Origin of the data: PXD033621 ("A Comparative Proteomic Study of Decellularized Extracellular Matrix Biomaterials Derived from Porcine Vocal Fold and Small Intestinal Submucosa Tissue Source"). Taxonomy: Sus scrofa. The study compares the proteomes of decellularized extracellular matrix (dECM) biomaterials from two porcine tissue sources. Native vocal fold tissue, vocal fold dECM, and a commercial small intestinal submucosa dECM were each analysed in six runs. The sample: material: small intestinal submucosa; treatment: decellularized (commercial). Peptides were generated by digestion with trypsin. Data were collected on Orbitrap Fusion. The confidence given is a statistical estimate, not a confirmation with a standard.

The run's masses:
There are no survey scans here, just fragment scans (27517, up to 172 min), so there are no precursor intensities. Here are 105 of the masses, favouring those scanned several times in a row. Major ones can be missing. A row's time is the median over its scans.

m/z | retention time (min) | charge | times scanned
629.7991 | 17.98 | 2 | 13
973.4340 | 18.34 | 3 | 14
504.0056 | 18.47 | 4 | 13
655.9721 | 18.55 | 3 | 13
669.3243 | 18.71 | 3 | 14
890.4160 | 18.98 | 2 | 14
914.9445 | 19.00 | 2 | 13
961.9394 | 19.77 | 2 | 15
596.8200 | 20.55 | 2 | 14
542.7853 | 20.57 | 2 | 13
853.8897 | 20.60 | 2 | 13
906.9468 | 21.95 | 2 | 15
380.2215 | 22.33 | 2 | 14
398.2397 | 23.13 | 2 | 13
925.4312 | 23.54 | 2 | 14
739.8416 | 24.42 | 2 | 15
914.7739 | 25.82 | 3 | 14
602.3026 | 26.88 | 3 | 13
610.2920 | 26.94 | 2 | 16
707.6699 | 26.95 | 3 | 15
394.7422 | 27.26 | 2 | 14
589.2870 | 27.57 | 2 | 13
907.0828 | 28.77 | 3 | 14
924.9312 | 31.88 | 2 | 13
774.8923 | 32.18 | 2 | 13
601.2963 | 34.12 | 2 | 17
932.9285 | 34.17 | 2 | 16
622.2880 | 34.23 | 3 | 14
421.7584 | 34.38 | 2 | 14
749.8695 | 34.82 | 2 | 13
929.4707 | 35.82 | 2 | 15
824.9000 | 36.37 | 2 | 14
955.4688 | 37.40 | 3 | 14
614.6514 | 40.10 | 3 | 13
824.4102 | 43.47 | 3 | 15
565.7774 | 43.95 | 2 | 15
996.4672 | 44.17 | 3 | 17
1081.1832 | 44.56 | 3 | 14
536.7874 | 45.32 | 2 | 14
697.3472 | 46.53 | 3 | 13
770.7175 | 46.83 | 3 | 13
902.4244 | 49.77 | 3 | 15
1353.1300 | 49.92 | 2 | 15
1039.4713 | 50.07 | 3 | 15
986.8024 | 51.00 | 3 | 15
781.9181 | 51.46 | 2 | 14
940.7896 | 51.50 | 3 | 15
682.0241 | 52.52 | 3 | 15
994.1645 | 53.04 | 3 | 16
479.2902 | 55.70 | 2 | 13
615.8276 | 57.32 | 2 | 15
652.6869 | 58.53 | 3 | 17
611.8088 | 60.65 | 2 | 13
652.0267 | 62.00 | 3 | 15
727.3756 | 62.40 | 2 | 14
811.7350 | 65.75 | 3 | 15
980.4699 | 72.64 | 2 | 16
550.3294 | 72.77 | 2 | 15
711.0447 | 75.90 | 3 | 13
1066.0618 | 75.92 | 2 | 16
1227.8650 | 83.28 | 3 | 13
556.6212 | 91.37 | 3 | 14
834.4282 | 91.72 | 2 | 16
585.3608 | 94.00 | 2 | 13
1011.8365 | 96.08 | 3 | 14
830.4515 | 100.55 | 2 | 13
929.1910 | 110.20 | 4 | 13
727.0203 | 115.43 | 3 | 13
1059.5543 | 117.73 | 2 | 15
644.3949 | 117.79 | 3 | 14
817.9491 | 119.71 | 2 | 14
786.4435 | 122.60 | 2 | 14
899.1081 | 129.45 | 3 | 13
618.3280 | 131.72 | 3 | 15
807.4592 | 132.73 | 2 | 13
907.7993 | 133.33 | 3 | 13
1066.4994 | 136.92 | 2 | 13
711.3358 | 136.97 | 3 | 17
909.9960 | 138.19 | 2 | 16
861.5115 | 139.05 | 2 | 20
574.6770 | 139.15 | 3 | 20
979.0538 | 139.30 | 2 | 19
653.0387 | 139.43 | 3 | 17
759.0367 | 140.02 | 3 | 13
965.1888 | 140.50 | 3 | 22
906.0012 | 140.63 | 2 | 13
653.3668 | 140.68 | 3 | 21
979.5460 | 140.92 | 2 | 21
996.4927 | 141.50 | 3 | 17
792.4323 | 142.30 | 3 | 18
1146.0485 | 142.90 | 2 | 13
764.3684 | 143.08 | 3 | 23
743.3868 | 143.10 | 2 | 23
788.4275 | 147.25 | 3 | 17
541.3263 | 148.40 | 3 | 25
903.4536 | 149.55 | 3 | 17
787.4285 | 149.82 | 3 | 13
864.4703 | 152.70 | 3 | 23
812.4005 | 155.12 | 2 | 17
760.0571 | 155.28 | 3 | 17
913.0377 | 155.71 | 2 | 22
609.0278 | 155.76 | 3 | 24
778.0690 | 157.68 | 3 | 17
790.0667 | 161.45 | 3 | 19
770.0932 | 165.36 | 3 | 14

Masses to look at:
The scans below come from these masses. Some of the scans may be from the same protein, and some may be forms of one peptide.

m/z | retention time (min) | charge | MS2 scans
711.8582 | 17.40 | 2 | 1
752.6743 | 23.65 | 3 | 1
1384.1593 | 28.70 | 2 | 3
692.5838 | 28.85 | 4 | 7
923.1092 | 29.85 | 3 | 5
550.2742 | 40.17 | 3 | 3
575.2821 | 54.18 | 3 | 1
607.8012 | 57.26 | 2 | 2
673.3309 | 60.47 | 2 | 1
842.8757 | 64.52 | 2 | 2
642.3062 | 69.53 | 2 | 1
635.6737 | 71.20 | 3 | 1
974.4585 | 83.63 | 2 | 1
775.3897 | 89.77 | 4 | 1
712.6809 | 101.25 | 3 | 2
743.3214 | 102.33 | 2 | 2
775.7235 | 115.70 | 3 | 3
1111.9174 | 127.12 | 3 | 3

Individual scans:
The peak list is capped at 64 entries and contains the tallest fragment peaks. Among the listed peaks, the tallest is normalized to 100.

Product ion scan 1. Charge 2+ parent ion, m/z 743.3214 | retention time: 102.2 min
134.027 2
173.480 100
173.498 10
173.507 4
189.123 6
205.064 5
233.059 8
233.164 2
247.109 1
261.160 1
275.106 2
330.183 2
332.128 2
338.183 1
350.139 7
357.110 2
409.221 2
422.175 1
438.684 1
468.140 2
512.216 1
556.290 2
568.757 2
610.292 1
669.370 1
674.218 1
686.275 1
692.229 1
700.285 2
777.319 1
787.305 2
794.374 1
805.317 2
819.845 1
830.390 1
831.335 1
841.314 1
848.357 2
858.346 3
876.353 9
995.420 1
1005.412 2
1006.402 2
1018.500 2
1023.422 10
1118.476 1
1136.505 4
Annotated peaks:
1023.422: b9
876.353: b8
350.139: y3
189.123: y2
1136.505: b10
858.346: b8-H2O
1005.412: b9-H2O
1006.402: b9-NH3
805.317: b7
848.357: a8
409.221: internal-SHLA
332.128: y3-H2O
1018.500: y9
468.140: b4
787.305: b7-H2O
568.757: b10++
512.216: b9++
422.175: internal-FIC(+58.01)
995.420: a9
674.218: b6-H2O
777.319: a7
610.292: y5
338.183: internal-SHL
692.229: b6
438.684: b8++
Leading candidate: TSC(+47.98)QSHLAFIC(+58.01)AV
Probability: 85%
From: C-type lectin domain-containing protein (A0A4X1VP71)

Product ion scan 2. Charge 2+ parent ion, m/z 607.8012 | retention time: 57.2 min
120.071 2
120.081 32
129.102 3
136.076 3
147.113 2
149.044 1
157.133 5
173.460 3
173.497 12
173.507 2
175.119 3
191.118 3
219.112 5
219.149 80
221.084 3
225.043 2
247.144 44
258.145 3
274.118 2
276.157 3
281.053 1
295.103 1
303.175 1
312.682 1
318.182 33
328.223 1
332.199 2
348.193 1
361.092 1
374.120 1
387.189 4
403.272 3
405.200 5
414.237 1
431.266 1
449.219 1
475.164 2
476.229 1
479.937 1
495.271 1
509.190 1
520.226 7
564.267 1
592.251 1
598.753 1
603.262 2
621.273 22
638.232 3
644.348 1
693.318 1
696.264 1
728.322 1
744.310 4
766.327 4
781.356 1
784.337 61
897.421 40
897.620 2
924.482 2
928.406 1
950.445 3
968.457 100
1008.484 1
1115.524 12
Annotated peaks:
968.457: y8
219.149: a2
784.337: y6
247.144: b2
897.421: y7
318.182: b3
120.081: imm(F)
621.273: y5
1115.524: y9
520.226: y4
219.112: internal-FA
405.200: y3
387.189: y3-H2O
766.327: y6-H2O
276.157: y2
129.102: y1-H2O
191.118: internal-FA-CO
950.445: y8-H2O
136.076: imm(Y)
258.145: y2-H2O
403.272: a4
332.199: internal-FAL
147.113: y1
475.164: internal-TDEE
603.262: y5-H2O
431.266: b4
509.190: internal-YTDE
374.120: internal-DEE
348.193: internal-ALY
Leading candidate: VFALYTDEEK
Probability: 99%
From: Nidogen-2 (NID2, A0A8D1KR58)

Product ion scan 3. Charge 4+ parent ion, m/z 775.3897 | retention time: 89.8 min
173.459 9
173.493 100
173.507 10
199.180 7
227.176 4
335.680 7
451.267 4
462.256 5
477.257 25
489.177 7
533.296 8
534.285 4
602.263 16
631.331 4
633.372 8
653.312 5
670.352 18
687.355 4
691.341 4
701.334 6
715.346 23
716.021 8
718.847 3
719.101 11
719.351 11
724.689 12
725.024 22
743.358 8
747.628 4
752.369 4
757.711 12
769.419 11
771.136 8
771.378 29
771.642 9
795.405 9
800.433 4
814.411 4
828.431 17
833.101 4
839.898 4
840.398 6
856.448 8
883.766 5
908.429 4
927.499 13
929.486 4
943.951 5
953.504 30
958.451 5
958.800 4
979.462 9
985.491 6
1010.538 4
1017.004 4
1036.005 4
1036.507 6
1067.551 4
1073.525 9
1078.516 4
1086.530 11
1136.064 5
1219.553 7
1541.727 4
Annotated peaks:
953.504: y9
477.257: y9++
715.346: b6
725.024: y20+++ isotope
670.352: y6
828.431: b7
602.263: b5
927.499: b8
757.711: y21+++
724.689: y20+++
719.101: y26++++ isotope
719.351: y26++++ 2nd isotope
1086.530: y20++
769.419: y7
795.405: y22+++
1073.525: b19++
979.462: y18++
856.448: y8
533.296: y5
716.021: b19+++
771.136: p-NH3++++
199.180: a2
335.680: y6++
489.177: internal-LSHC(+47.98)
1036.507: y19++ isotope
840.398: y15++ isotope
943.951: y17++
1136.064: y21++
462.256: y4
653.312: y18+++
839.898: y15++
451.267: b4
908.429: y16++
1036.005: y19++
1541.727: y14
1010.538: b9-H2O
1067.551: y10
687.355: a6
800.433: a7
833.101: y23+++
227.176: b2
718.847: y26++++
Leading candidate: LLSHC(+47.98)LLVTLAAHHPDDFNPSVHASLDK
Probability: 90%
From: Hemoglobin subunit alpha (HBA, P01965) (or a close relative)

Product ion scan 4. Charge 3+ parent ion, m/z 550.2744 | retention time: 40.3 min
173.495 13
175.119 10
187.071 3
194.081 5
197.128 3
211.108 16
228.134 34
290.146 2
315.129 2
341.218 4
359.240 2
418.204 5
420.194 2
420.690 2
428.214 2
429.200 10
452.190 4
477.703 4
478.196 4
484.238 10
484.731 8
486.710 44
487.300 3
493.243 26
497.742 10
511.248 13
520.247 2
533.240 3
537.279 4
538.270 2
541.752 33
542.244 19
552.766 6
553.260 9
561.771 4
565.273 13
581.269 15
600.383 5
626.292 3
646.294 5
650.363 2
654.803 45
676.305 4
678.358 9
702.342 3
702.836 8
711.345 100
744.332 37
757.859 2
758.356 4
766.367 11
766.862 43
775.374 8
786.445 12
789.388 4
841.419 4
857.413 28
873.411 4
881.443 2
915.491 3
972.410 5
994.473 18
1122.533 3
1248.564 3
Annotated peaks:
711.345: y11++
654.803: y10++
766.862: y12-NH3++
744.332: y5
228.134: b2
857.413: y6
994.473: y7
211.108: b2-NH3
581.269: y4
766.367: y12-H2O++
175.119: y1
497.742: y7++
553.260: y8-NH3++
702.836: y11-NH3++
775.374: y12++
552.766: y8-H2O++
646.294: y10-NH3++
418.204: y3
561.771: y8++
452.190: internal-GEQH
341.218: b3
702.342: y11-H2O++
626.292: y9++
1122.533: y8
187.071: internal-GE
428.214: internal-QLGE
290.146: y2
315.129: internal-GEQ
Leading candidate: VQLGEQHLYYQDR
Probability: 99%
From: Tryptase (MCT7, Q9N2D1)

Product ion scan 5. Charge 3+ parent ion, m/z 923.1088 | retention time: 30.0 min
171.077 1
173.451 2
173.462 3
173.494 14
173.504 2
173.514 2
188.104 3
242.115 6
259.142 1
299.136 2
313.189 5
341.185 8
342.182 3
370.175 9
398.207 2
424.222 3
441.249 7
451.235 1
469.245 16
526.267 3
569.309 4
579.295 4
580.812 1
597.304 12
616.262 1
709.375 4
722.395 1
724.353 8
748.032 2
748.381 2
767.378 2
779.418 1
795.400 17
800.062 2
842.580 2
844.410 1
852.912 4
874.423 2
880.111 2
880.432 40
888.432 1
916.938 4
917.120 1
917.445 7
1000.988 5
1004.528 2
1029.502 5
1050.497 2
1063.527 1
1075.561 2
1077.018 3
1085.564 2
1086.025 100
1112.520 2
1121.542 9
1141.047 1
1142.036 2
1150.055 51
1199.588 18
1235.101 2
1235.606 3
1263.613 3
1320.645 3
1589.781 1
Annotated peaks: nothing assigned
Leading candidate: unassigned

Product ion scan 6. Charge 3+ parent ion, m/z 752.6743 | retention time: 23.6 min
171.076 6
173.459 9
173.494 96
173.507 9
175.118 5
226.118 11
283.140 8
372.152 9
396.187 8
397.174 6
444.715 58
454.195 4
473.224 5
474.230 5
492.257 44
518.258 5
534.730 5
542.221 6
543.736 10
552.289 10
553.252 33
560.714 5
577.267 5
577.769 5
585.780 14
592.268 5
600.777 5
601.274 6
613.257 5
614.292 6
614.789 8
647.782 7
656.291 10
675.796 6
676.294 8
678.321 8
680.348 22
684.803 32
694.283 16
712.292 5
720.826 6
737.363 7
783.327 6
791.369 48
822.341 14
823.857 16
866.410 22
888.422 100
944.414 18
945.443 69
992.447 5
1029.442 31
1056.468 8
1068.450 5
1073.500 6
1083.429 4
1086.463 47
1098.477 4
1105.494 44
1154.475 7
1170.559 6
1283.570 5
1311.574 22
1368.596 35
Annotated peaks: nothing assigned
Leading candidate: no reliable match

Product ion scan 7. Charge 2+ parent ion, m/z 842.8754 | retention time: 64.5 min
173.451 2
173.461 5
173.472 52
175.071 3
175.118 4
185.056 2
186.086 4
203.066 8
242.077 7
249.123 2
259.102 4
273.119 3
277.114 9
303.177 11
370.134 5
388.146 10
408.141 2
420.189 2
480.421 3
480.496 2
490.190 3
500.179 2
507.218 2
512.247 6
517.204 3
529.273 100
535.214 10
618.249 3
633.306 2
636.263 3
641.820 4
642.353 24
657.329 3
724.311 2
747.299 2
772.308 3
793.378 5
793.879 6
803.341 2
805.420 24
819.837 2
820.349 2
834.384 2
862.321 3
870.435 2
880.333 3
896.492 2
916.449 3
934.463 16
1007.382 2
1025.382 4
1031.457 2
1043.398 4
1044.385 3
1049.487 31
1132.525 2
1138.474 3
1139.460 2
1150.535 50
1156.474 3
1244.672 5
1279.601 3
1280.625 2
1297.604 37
Annotated peaks:
529.273: y4
1150.535: y9
1297.604: y10
1049.487: y8
642.353: y5
805.420: y6
934.463: y7
303.177: y2
388.146: b4
535.214: b5
203.066: b2
242.077: b3-H2O
512.247: y4-NH3
370.134: b4-H2O
175.118: y1
1043.398: b9
186.086: internal-GQ
1025.382: b9-H2O
1138.474: b10-H2O
175.071: a2
636.263: b6
862.321: b8-H2O
1156.474: b10
916.449: y7-H2O
1279.601: y10-H2O
517.204: b5-H2O
273.119: internal-SGQ
880.333: b8
618.249: b6-H2O
1132.525: y9-H2O
1139.460: b10-NH3
249.123: internal-FT
420.189: internal-SGQF
408.141: internal-DEY
507.218: a5
185.056: b2-H2O
Leading candidate: DSGQFTDEYLPEQR
Probability: 99%
From: Nidogen-2 (NID2, A0A8D1KR58)

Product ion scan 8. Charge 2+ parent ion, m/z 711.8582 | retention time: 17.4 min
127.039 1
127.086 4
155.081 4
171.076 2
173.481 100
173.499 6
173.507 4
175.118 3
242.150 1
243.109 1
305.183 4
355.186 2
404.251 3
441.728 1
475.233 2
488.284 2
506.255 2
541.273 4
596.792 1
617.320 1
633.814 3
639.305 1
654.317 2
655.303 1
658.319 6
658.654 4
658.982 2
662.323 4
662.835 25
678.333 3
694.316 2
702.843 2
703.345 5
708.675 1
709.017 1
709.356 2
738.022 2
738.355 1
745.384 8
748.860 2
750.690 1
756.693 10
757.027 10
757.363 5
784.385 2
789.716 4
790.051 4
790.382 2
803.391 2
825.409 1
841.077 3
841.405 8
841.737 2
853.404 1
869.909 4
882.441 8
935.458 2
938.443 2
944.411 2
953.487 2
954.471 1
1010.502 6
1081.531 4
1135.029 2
Annotated peaks:
882.441: y8
745.384: y7
1010.502: y10
703.345: p-NH3++
1081.531: y11
662.323: y14++
541.273: b7
633.814: y13++
175.118: y1
678.333: b8
953.487: y9
935.458: y9-H2O
488.284: y4
596.792: y12-NH3++
441.728: y8++
617.320: y5
Leading candidate: VGGQAGAHGAEALER
Probability: 99%
From: Hemoglobin subunit alpha (HBA, P01965) (or a close relative)

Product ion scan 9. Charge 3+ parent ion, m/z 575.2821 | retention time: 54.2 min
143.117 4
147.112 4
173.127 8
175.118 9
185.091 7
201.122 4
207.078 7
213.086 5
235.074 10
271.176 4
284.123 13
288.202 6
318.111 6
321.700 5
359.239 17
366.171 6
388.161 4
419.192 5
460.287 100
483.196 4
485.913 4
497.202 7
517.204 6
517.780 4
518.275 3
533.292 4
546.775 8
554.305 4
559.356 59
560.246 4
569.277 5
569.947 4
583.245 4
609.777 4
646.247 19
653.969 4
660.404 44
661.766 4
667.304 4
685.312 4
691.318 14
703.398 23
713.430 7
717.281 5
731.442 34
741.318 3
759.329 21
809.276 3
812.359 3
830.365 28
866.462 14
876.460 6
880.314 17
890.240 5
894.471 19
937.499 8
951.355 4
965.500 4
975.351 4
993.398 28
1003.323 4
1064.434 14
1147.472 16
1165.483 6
Annotated peaks:
460.287: y4
559.356: y5
660.404: y6
731.442: y7
993.398: b8
830.365: b7
759.329: b6
646.247: b5
894.471: y8
359.239: y3
1147.472: b10-H2O
1064.434: b9
235.074: internal-AM(+31.99)
175.118: y1
173.127: internal-TV-CO
713.430: y7-H2O
497.202: b8++
207.078: internal-AM(+31.99)-CO
1165.483: b10
876.460: y8-H2O
517.204: b4
288.202: y2
321.700: y6-H2O++
569.277: p-H2O+++
419.192: internal-IAM(+31.99)A
271.176: y2-NH3
201.122: internal-TV
583.245: b10++
965.500: y9
388.161: b3
741.318: b6-H2O
812.359: b7-H2O
Leading candidate: YSHEEIAM(+31.99)ATVTALR
Probability: 90%
From: Fructose-bisphosphate aldolase (ALDOA, A0A8D1HN75)

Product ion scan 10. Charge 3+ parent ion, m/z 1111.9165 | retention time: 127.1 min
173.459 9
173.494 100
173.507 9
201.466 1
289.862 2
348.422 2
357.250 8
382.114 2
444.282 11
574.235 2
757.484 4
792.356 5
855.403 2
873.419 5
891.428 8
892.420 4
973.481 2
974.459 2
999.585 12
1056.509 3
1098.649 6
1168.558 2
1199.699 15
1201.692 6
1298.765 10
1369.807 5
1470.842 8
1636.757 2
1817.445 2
Annotated peaks:
1199.699: y11
999.585: y9
444.282: y4
1298.765: y12
357.250: y3
891.428: b10
1470.842: y14
1098.649: y10
873.419: b10-H2O
1369.807: y13
792.356: b9
757.484: y7
1636.757: b19
574.235: b7-H2O
Leading candidate: GGLGSGM(+31.99)SLVGGYGGPSGLGGITAVTVNQSLLSPLK
Probability: 35%
From: Keratin, type II cytoskeletal 8 (A0A480KAI2) (or a close relative), if the peptide is right

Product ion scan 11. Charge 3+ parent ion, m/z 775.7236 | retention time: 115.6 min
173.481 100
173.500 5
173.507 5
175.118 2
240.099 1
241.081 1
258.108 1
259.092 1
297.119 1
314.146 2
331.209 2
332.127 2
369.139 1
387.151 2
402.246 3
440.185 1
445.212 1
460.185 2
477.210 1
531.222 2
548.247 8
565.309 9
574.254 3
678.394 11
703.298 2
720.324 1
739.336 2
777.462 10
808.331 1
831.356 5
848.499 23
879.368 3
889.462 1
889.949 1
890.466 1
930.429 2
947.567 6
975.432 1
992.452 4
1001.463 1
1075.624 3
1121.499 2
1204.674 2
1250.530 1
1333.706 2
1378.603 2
Annotated peaks:
848.499: y8
678.394: y6
777.462: y7
565.309: y5
548.247: b5
947.567: y9
992.452: b9
879.368: b8
574.254: internal-P(+15.99)M(+15.99)AIE
1075.624: y10
402.246: y4
460.185: b4-NH3
1333.706: y12
1204.674: y11
332.127: internal-AP(+15.99)M(+15.99)
703.298: internal-P(+15.99)M(+15.99)AIEE
531.222: b5-NH3
1378.603: b12
1121.499: b10
331.209: y3
175.118: y1
314.146: b3
387.151: internal-EEQ
297.119: b3-NH3
477.210: b4
808.331: b7
445.212: internal-P(+15.99)M(+15.99)AI
258.108: internal-EQ
975.432: b9-NH3
240.099: internal-EQ-H2O
259.092: internal-EE
369.139: internal-EEQ-H2O
1250.530: b11
241.081: internal-EE-H2O
889.462: y16++
Leading candidate: QGQYAP(+15.99)M(+15.99)AIEEQVAVIYAGVR
Probability: 90%
From: ATP synthase F(1) complex subunit alpha, mitochondrial (ATP5F1A, P80021)

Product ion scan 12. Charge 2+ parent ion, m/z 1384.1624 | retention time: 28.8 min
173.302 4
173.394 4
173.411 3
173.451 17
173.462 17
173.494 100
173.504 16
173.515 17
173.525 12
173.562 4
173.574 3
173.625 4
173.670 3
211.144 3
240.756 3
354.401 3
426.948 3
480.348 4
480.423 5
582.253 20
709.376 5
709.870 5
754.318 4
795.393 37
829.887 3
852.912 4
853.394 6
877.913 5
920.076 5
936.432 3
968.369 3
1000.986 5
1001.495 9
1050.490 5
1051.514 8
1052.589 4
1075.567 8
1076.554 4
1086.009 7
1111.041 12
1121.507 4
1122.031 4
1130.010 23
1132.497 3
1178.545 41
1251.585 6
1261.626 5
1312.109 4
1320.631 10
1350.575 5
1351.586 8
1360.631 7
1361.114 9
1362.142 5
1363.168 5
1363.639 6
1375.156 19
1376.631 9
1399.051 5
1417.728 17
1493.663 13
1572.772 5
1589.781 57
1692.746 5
Annotated peaks: nothing assigned
Leading candidate: unknown

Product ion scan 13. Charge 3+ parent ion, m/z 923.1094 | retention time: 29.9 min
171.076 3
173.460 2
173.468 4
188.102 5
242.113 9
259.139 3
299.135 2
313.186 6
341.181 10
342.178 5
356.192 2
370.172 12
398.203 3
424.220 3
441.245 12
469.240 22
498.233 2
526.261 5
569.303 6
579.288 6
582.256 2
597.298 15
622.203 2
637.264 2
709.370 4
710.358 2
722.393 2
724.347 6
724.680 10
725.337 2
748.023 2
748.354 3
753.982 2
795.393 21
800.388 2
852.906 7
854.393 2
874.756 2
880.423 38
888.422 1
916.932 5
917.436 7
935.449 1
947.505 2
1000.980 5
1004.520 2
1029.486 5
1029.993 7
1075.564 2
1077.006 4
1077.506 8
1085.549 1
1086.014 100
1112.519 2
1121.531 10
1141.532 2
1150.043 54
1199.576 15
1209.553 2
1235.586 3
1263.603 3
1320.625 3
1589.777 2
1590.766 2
Annotated peaks: nothing assigned
Leading candidate: not identified

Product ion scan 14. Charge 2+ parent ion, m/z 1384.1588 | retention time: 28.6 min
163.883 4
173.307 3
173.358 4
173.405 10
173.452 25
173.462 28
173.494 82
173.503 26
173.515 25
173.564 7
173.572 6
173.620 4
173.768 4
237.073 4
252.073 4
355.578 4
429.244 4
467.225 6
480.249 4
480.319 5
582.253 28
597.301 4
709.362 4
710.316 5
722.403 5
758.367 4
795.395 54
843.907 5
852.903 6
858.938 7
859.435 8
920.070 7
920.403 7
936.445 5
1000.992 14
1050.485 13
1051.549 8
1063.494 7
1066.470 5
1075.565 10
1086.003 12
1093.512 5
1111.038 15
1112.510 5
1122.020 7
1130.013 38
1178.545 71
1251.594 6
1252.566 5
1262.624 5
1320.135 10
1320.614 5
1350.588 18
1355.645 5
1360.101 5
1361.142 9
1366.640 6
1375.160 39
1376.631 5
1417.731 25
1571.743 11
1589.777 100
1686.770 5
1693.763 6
Annotated peaks: nothing assigned
Leading candidate: no peptide assigned

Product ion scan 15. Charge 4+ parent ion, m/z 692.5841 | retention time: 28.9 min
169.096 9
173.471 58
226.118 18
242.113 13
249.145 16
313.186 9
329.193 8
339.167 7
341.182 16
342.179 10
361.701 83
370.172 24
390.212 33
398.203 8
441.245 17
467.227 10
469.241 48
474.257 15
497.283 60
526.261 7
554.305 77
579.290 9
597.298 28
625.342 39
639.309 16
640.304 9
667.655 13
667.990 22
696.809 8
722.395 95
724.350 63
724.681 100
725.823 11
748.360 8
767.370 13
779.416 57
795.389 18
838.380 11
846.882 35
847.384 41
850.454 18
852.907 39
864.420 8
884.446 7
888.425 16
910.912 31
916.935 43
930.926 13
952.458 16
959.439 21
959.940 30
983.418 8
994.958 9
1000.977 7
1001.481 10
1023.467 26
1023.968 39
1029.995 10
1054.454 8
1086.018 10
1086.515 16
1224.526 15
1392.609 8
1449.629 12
Annotated peaks:
554.305: y6
469.241: b5
597.298: y12++
795.389: y16++
441.245: a5
639.309: b7
329.193: y3
Leading candidate: GQP(+15.99)GLP(+15.99)GPSGQP(+15.99)GLP(+15.99)GP(+15.99)P(+15.99)GQHGFPGAPGR
Probability: 25%
From: Collagen type IV alpha 2 chain (COL4A2, A0A8D1Z779), if the peptide is right

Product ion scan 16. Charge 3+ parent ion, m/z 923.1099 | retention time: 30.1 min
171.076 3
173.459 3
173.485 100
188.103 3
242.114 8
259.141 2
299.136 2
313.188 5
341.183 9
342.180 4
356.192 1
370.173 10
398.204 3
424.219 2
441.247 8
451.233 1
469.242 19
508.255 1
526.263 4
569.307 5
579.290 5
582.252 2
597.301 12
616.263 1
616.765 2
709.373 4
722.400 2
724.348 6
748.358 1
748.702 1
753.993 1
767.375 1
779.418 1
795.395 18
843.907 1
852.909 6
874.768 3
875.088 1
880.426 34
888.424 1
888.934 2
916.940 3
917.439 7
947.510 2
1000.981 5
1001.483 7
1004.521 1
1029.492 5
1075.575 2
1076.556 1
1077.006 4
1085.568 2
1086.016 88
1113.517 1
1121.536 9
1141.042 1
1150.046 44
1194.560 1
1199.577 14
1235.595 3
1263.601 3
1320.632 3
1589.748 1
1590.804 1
Annotated peaks: nothing assigned
Leading candidate: not identified

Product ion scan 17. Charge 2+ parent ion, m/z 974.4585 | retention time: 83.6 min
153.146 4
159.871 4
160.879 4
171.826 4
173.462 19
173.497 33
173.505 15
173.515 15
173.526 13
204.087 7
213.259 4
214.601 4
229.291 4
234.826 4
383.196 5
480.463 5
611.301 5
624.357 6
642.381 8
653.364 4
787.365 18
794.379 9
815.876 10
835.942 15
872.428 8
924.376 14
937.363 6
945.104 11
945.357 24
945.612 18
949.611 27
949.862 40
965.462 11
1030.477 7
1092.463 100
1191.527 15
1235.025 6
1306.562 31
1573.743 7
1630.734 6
Annotated peaks:
1092.463: y10
1306.562: y12
787.365: y15++
1191.527: y11
924.376: y8
965.462: p-H2O++
815.876: y16++
872.428: y17++
1573.743: y15
1630.734: y16
624.357: b7-H2O
383.196: internal-PGID
Leading candidate: GFIGPGIDVPAPDM(+31.99)STGER
Probability: 35%
From: Glutamate dehydrogenase 1, mitochondrial (GLUD1, P42174), if the peptide is right

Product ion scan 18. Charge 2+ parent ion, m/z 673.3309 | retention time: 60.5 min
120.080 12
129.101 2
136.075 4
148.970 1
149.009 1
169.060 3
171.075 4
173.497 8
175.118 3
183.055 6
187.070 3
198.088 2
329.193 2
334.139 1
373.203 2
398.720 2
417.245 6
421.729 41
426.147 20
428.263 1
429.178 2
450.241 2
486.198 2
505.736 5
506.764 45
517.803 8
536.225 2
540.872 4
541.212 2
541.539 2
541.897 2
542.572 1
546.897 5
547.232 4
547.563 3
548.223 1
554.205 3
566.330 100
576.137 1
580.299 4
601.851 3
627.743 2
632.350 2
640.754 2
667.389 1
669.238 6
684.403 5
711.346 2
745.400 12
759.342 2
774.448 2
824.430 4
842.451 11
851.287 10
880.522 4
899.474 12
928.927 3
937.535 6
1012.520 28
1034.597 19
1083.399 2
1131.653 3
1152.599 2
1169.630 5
Annotated peaks:
506.764: y10++
421.729: y8++
1012.520: y10
745.400: y7
899.474: y9
120.080: imm(F)
842.451: y8
580.299: y11++
171.075: internal-P(+15.99)G
175.118: y1
187.070: b2
169.060: b2-H2O
632.350: y6
329.193: y3
486.198: b5-H2O
373.203: y7++
450.241: y9++
429.178: b4-H2O
334.139: b3
428.263: y4
Leading candidate: EGFP(+15.99)GPP(+15.99)GFVGPR
Probability: 75%
From: Collagen type IV alpha 2 chain (COL4A2, A0A8D1Z779), if the peptide is right

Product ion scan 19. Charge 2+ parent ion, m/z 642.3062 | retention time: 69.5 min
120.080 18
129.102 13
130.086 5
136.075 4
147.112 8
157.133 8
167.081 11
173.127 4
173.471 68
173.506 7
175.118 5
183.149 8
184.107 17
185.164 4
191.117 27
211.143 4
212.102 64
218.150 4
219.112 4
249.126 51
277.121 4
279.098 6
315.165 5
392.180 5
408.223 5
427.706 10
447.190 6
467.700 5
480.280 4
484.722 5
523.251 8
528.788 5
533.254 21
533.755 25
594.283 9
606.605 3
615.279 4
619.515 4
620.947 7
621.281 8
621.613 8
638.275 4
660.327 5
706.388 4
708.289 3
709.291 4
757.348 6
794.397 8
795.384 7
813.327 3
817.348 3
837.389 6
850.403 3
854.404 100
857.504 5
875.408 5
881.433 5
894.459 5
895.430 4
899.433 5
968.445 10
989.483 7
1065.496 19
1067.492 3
Annotated peaks:
854.404: y7
191.117: a2
533.755: y9++ isotope
533.254: y9++
1065.496: y9
120.080: imm(F)
129.102: y1-H2O
427.706: y7++
968.445: y8
594.283: y5
147.112: y1
523.251: y4
757.348: y6
484.722: y8++
408.223: y3
130.086: y1-NH3
136.075: imm(Y)
219.112: b2
Leading candidate: AFPNPYADFNK
Probability: 99%
From: Glutathione S-transferase LANCL1 (LANCL1, A0A8D0MU85)

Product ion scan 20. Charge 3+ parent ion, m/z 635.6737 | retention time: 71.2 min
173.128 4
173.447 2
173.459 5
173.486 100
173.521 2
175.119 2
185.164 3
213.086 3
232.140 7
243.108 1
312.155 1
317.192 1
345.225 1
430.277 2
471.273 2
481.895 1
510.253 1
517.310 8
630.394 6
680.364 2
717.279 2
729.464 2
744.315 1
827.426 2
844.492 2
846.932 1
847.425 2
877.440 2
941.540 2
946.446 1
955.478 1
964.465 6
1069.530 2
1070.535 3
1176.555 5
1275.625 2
Annotated peaks:
517.310: y5
964.465: b8
630.394: y6
1176.555: b10
185.164: a2
941.540: y9
729.464: y7
471.273: y9++
1275.625: b11
844.492: y8
175.119: y1
430.277: y4
877.440: b7
846.932: y15++
317.192: y3
312.155: internal-PDV
Leading candidate: VLYREDTSPDVLSLAAR
Probability: 99%
From: Nidogen-2 (NID2, A0A8D1KR58)

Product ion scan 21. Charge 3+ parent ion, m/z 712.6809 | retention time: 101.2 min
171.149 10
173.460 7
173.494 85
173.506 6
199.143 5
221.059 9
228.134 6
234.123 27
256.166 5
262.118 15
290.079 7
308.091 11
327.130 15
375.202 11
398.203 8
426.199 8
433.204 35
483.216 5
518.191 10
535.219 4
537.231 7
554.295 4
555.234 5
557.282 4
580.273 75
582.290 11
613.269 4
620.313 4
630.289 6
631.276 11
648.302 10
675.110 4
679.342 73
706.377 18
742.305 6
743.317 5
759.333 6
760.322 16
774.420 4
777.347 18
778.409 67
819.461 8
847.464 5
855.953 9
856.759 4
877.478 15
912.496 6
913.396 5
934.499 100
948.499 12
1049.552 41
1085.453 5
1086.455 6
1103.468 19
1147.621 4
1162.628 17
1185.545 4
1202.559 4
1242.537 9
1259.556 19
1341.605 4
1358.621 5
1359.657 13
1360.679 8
Annotated peaks:
934.499: y9
580.273: y5
679.342: y6
778.409: y7
433.204: y4
1259.556: b12
1103.468: b10
777.347: b7
760.322: b7-NH3
877.478: y8
327.130: internal-PDN
582.290: internal-PDNVGV
631.276: b6-NH3
308.091: b3
171.149: internal-VV-CO
648.302: b6
518.191: b5-NH3
221.059: b2
1242.537: b12-NH3
426.199: internal-PDNV
290.079: b3-H2O
759.333: b7-H2O
228.134: internal-LN
1086.455: b10-H2O isotope
630.289: b6-H2O
256.166: internal-VGV
1085.453: b10-H2O
1358.621: b13
483.216: internal-PDNVG
199.143: internal-VV
535.219: b5
1341.605: b13-NH3
1147.621: y11
Leading candidate: GM(+31.99)SLNLEPDNVGVVVFGNDK
Probability: 85%
From: ATP synthase F(1) complex subunit alpha, mitochondrial (ATP5F1A, P80021)

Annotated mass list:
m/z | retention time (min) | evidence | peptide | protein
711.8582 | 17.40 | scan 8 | VGGQAGAHGAEALER | HBA (or a close relative)
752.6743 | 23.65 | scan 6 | unknown | -
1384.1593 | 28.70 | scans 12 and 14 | unknown | -
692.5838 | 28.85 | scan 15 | GQP(+15.99)GLP(+15.99)GPSGQP(+15.99)GLP(+15.99)GP(+15.99)P(+15.99)GQHGFPGAPGR (only a guess) | COL4A2, if the peptide is right
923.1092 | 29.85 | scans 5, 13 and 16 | unknown | -
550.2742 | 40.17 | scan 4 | VQLGEQHLYYQDR | MCT7
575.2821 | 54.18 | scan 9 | YSHEEIAM(+31.99)ATVTALR | ALDOA
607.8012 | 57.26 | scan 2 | VFALYTDEEK | NID2
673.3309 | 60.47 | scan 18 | EGFP(+15.99)GPP(+15.99)GFVGPR (uncertain) | COL4A2, if the peptide is right
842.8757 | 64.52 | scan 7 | DSGQFTDEYLPEQR | NID2
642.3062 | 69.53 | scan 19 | AFPNPYADFNK | LANCL1
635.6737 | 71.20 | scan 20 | VLYREDTSPDVLSLAAR | NID2
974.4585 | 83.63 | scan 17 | GFIGPGIDVPAPDM(+31.99)STGER (only a guess) | GLUD1, if the peptide is right
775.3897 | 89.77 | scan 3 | LLSHC(+47.98)LLVTLAAHHPDDFNPSVHASLDK | HBA (or a close relative)
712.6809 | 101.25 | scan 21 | GM(+31.99)SLNLEPDNVGVVVFGNDK | ATP5F1A
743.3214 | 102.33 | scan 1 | TSC(+47.98)QSHLAFIC(+58.01)AV | C-type lectin domain-containing protein (A0A4X1VP71)
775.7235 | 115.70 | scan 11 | QGQYAP(+15.99)M(+15.99)AIEEQVAVIYAGVR | ATP5F1A
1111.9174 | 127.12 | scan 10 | GGLGSGM(+31.99)SLVGGYGGPSGLGGITAVTVNQSLLSPLK (only a guess) | Keratin, type II cytoskeletal 8 (A0A480KAI2) (or a close relative), if the peptide is right

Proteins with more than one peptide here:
- Scans 2, 7 and 20: 3 peptides of Nidogen-2 (NID2, A0A8D1KR58). These scans cover residues 120-136, 746-755 and 1360-1373 of its 1391 residues.
- Scans 3 and 8: 2 peptides of Hemoglobin subunit alpha (HBA, P01965). These scans cover residues 17-31 and 100-127 of its 141 residues.
- Scans 11 and 21: 2 peptides of ATP synthase F(1) complex subunit alpha, mitochondrial (ATP5F1A, P80021). These scans cover residues 104-123 and 473-493 of its 553 residues.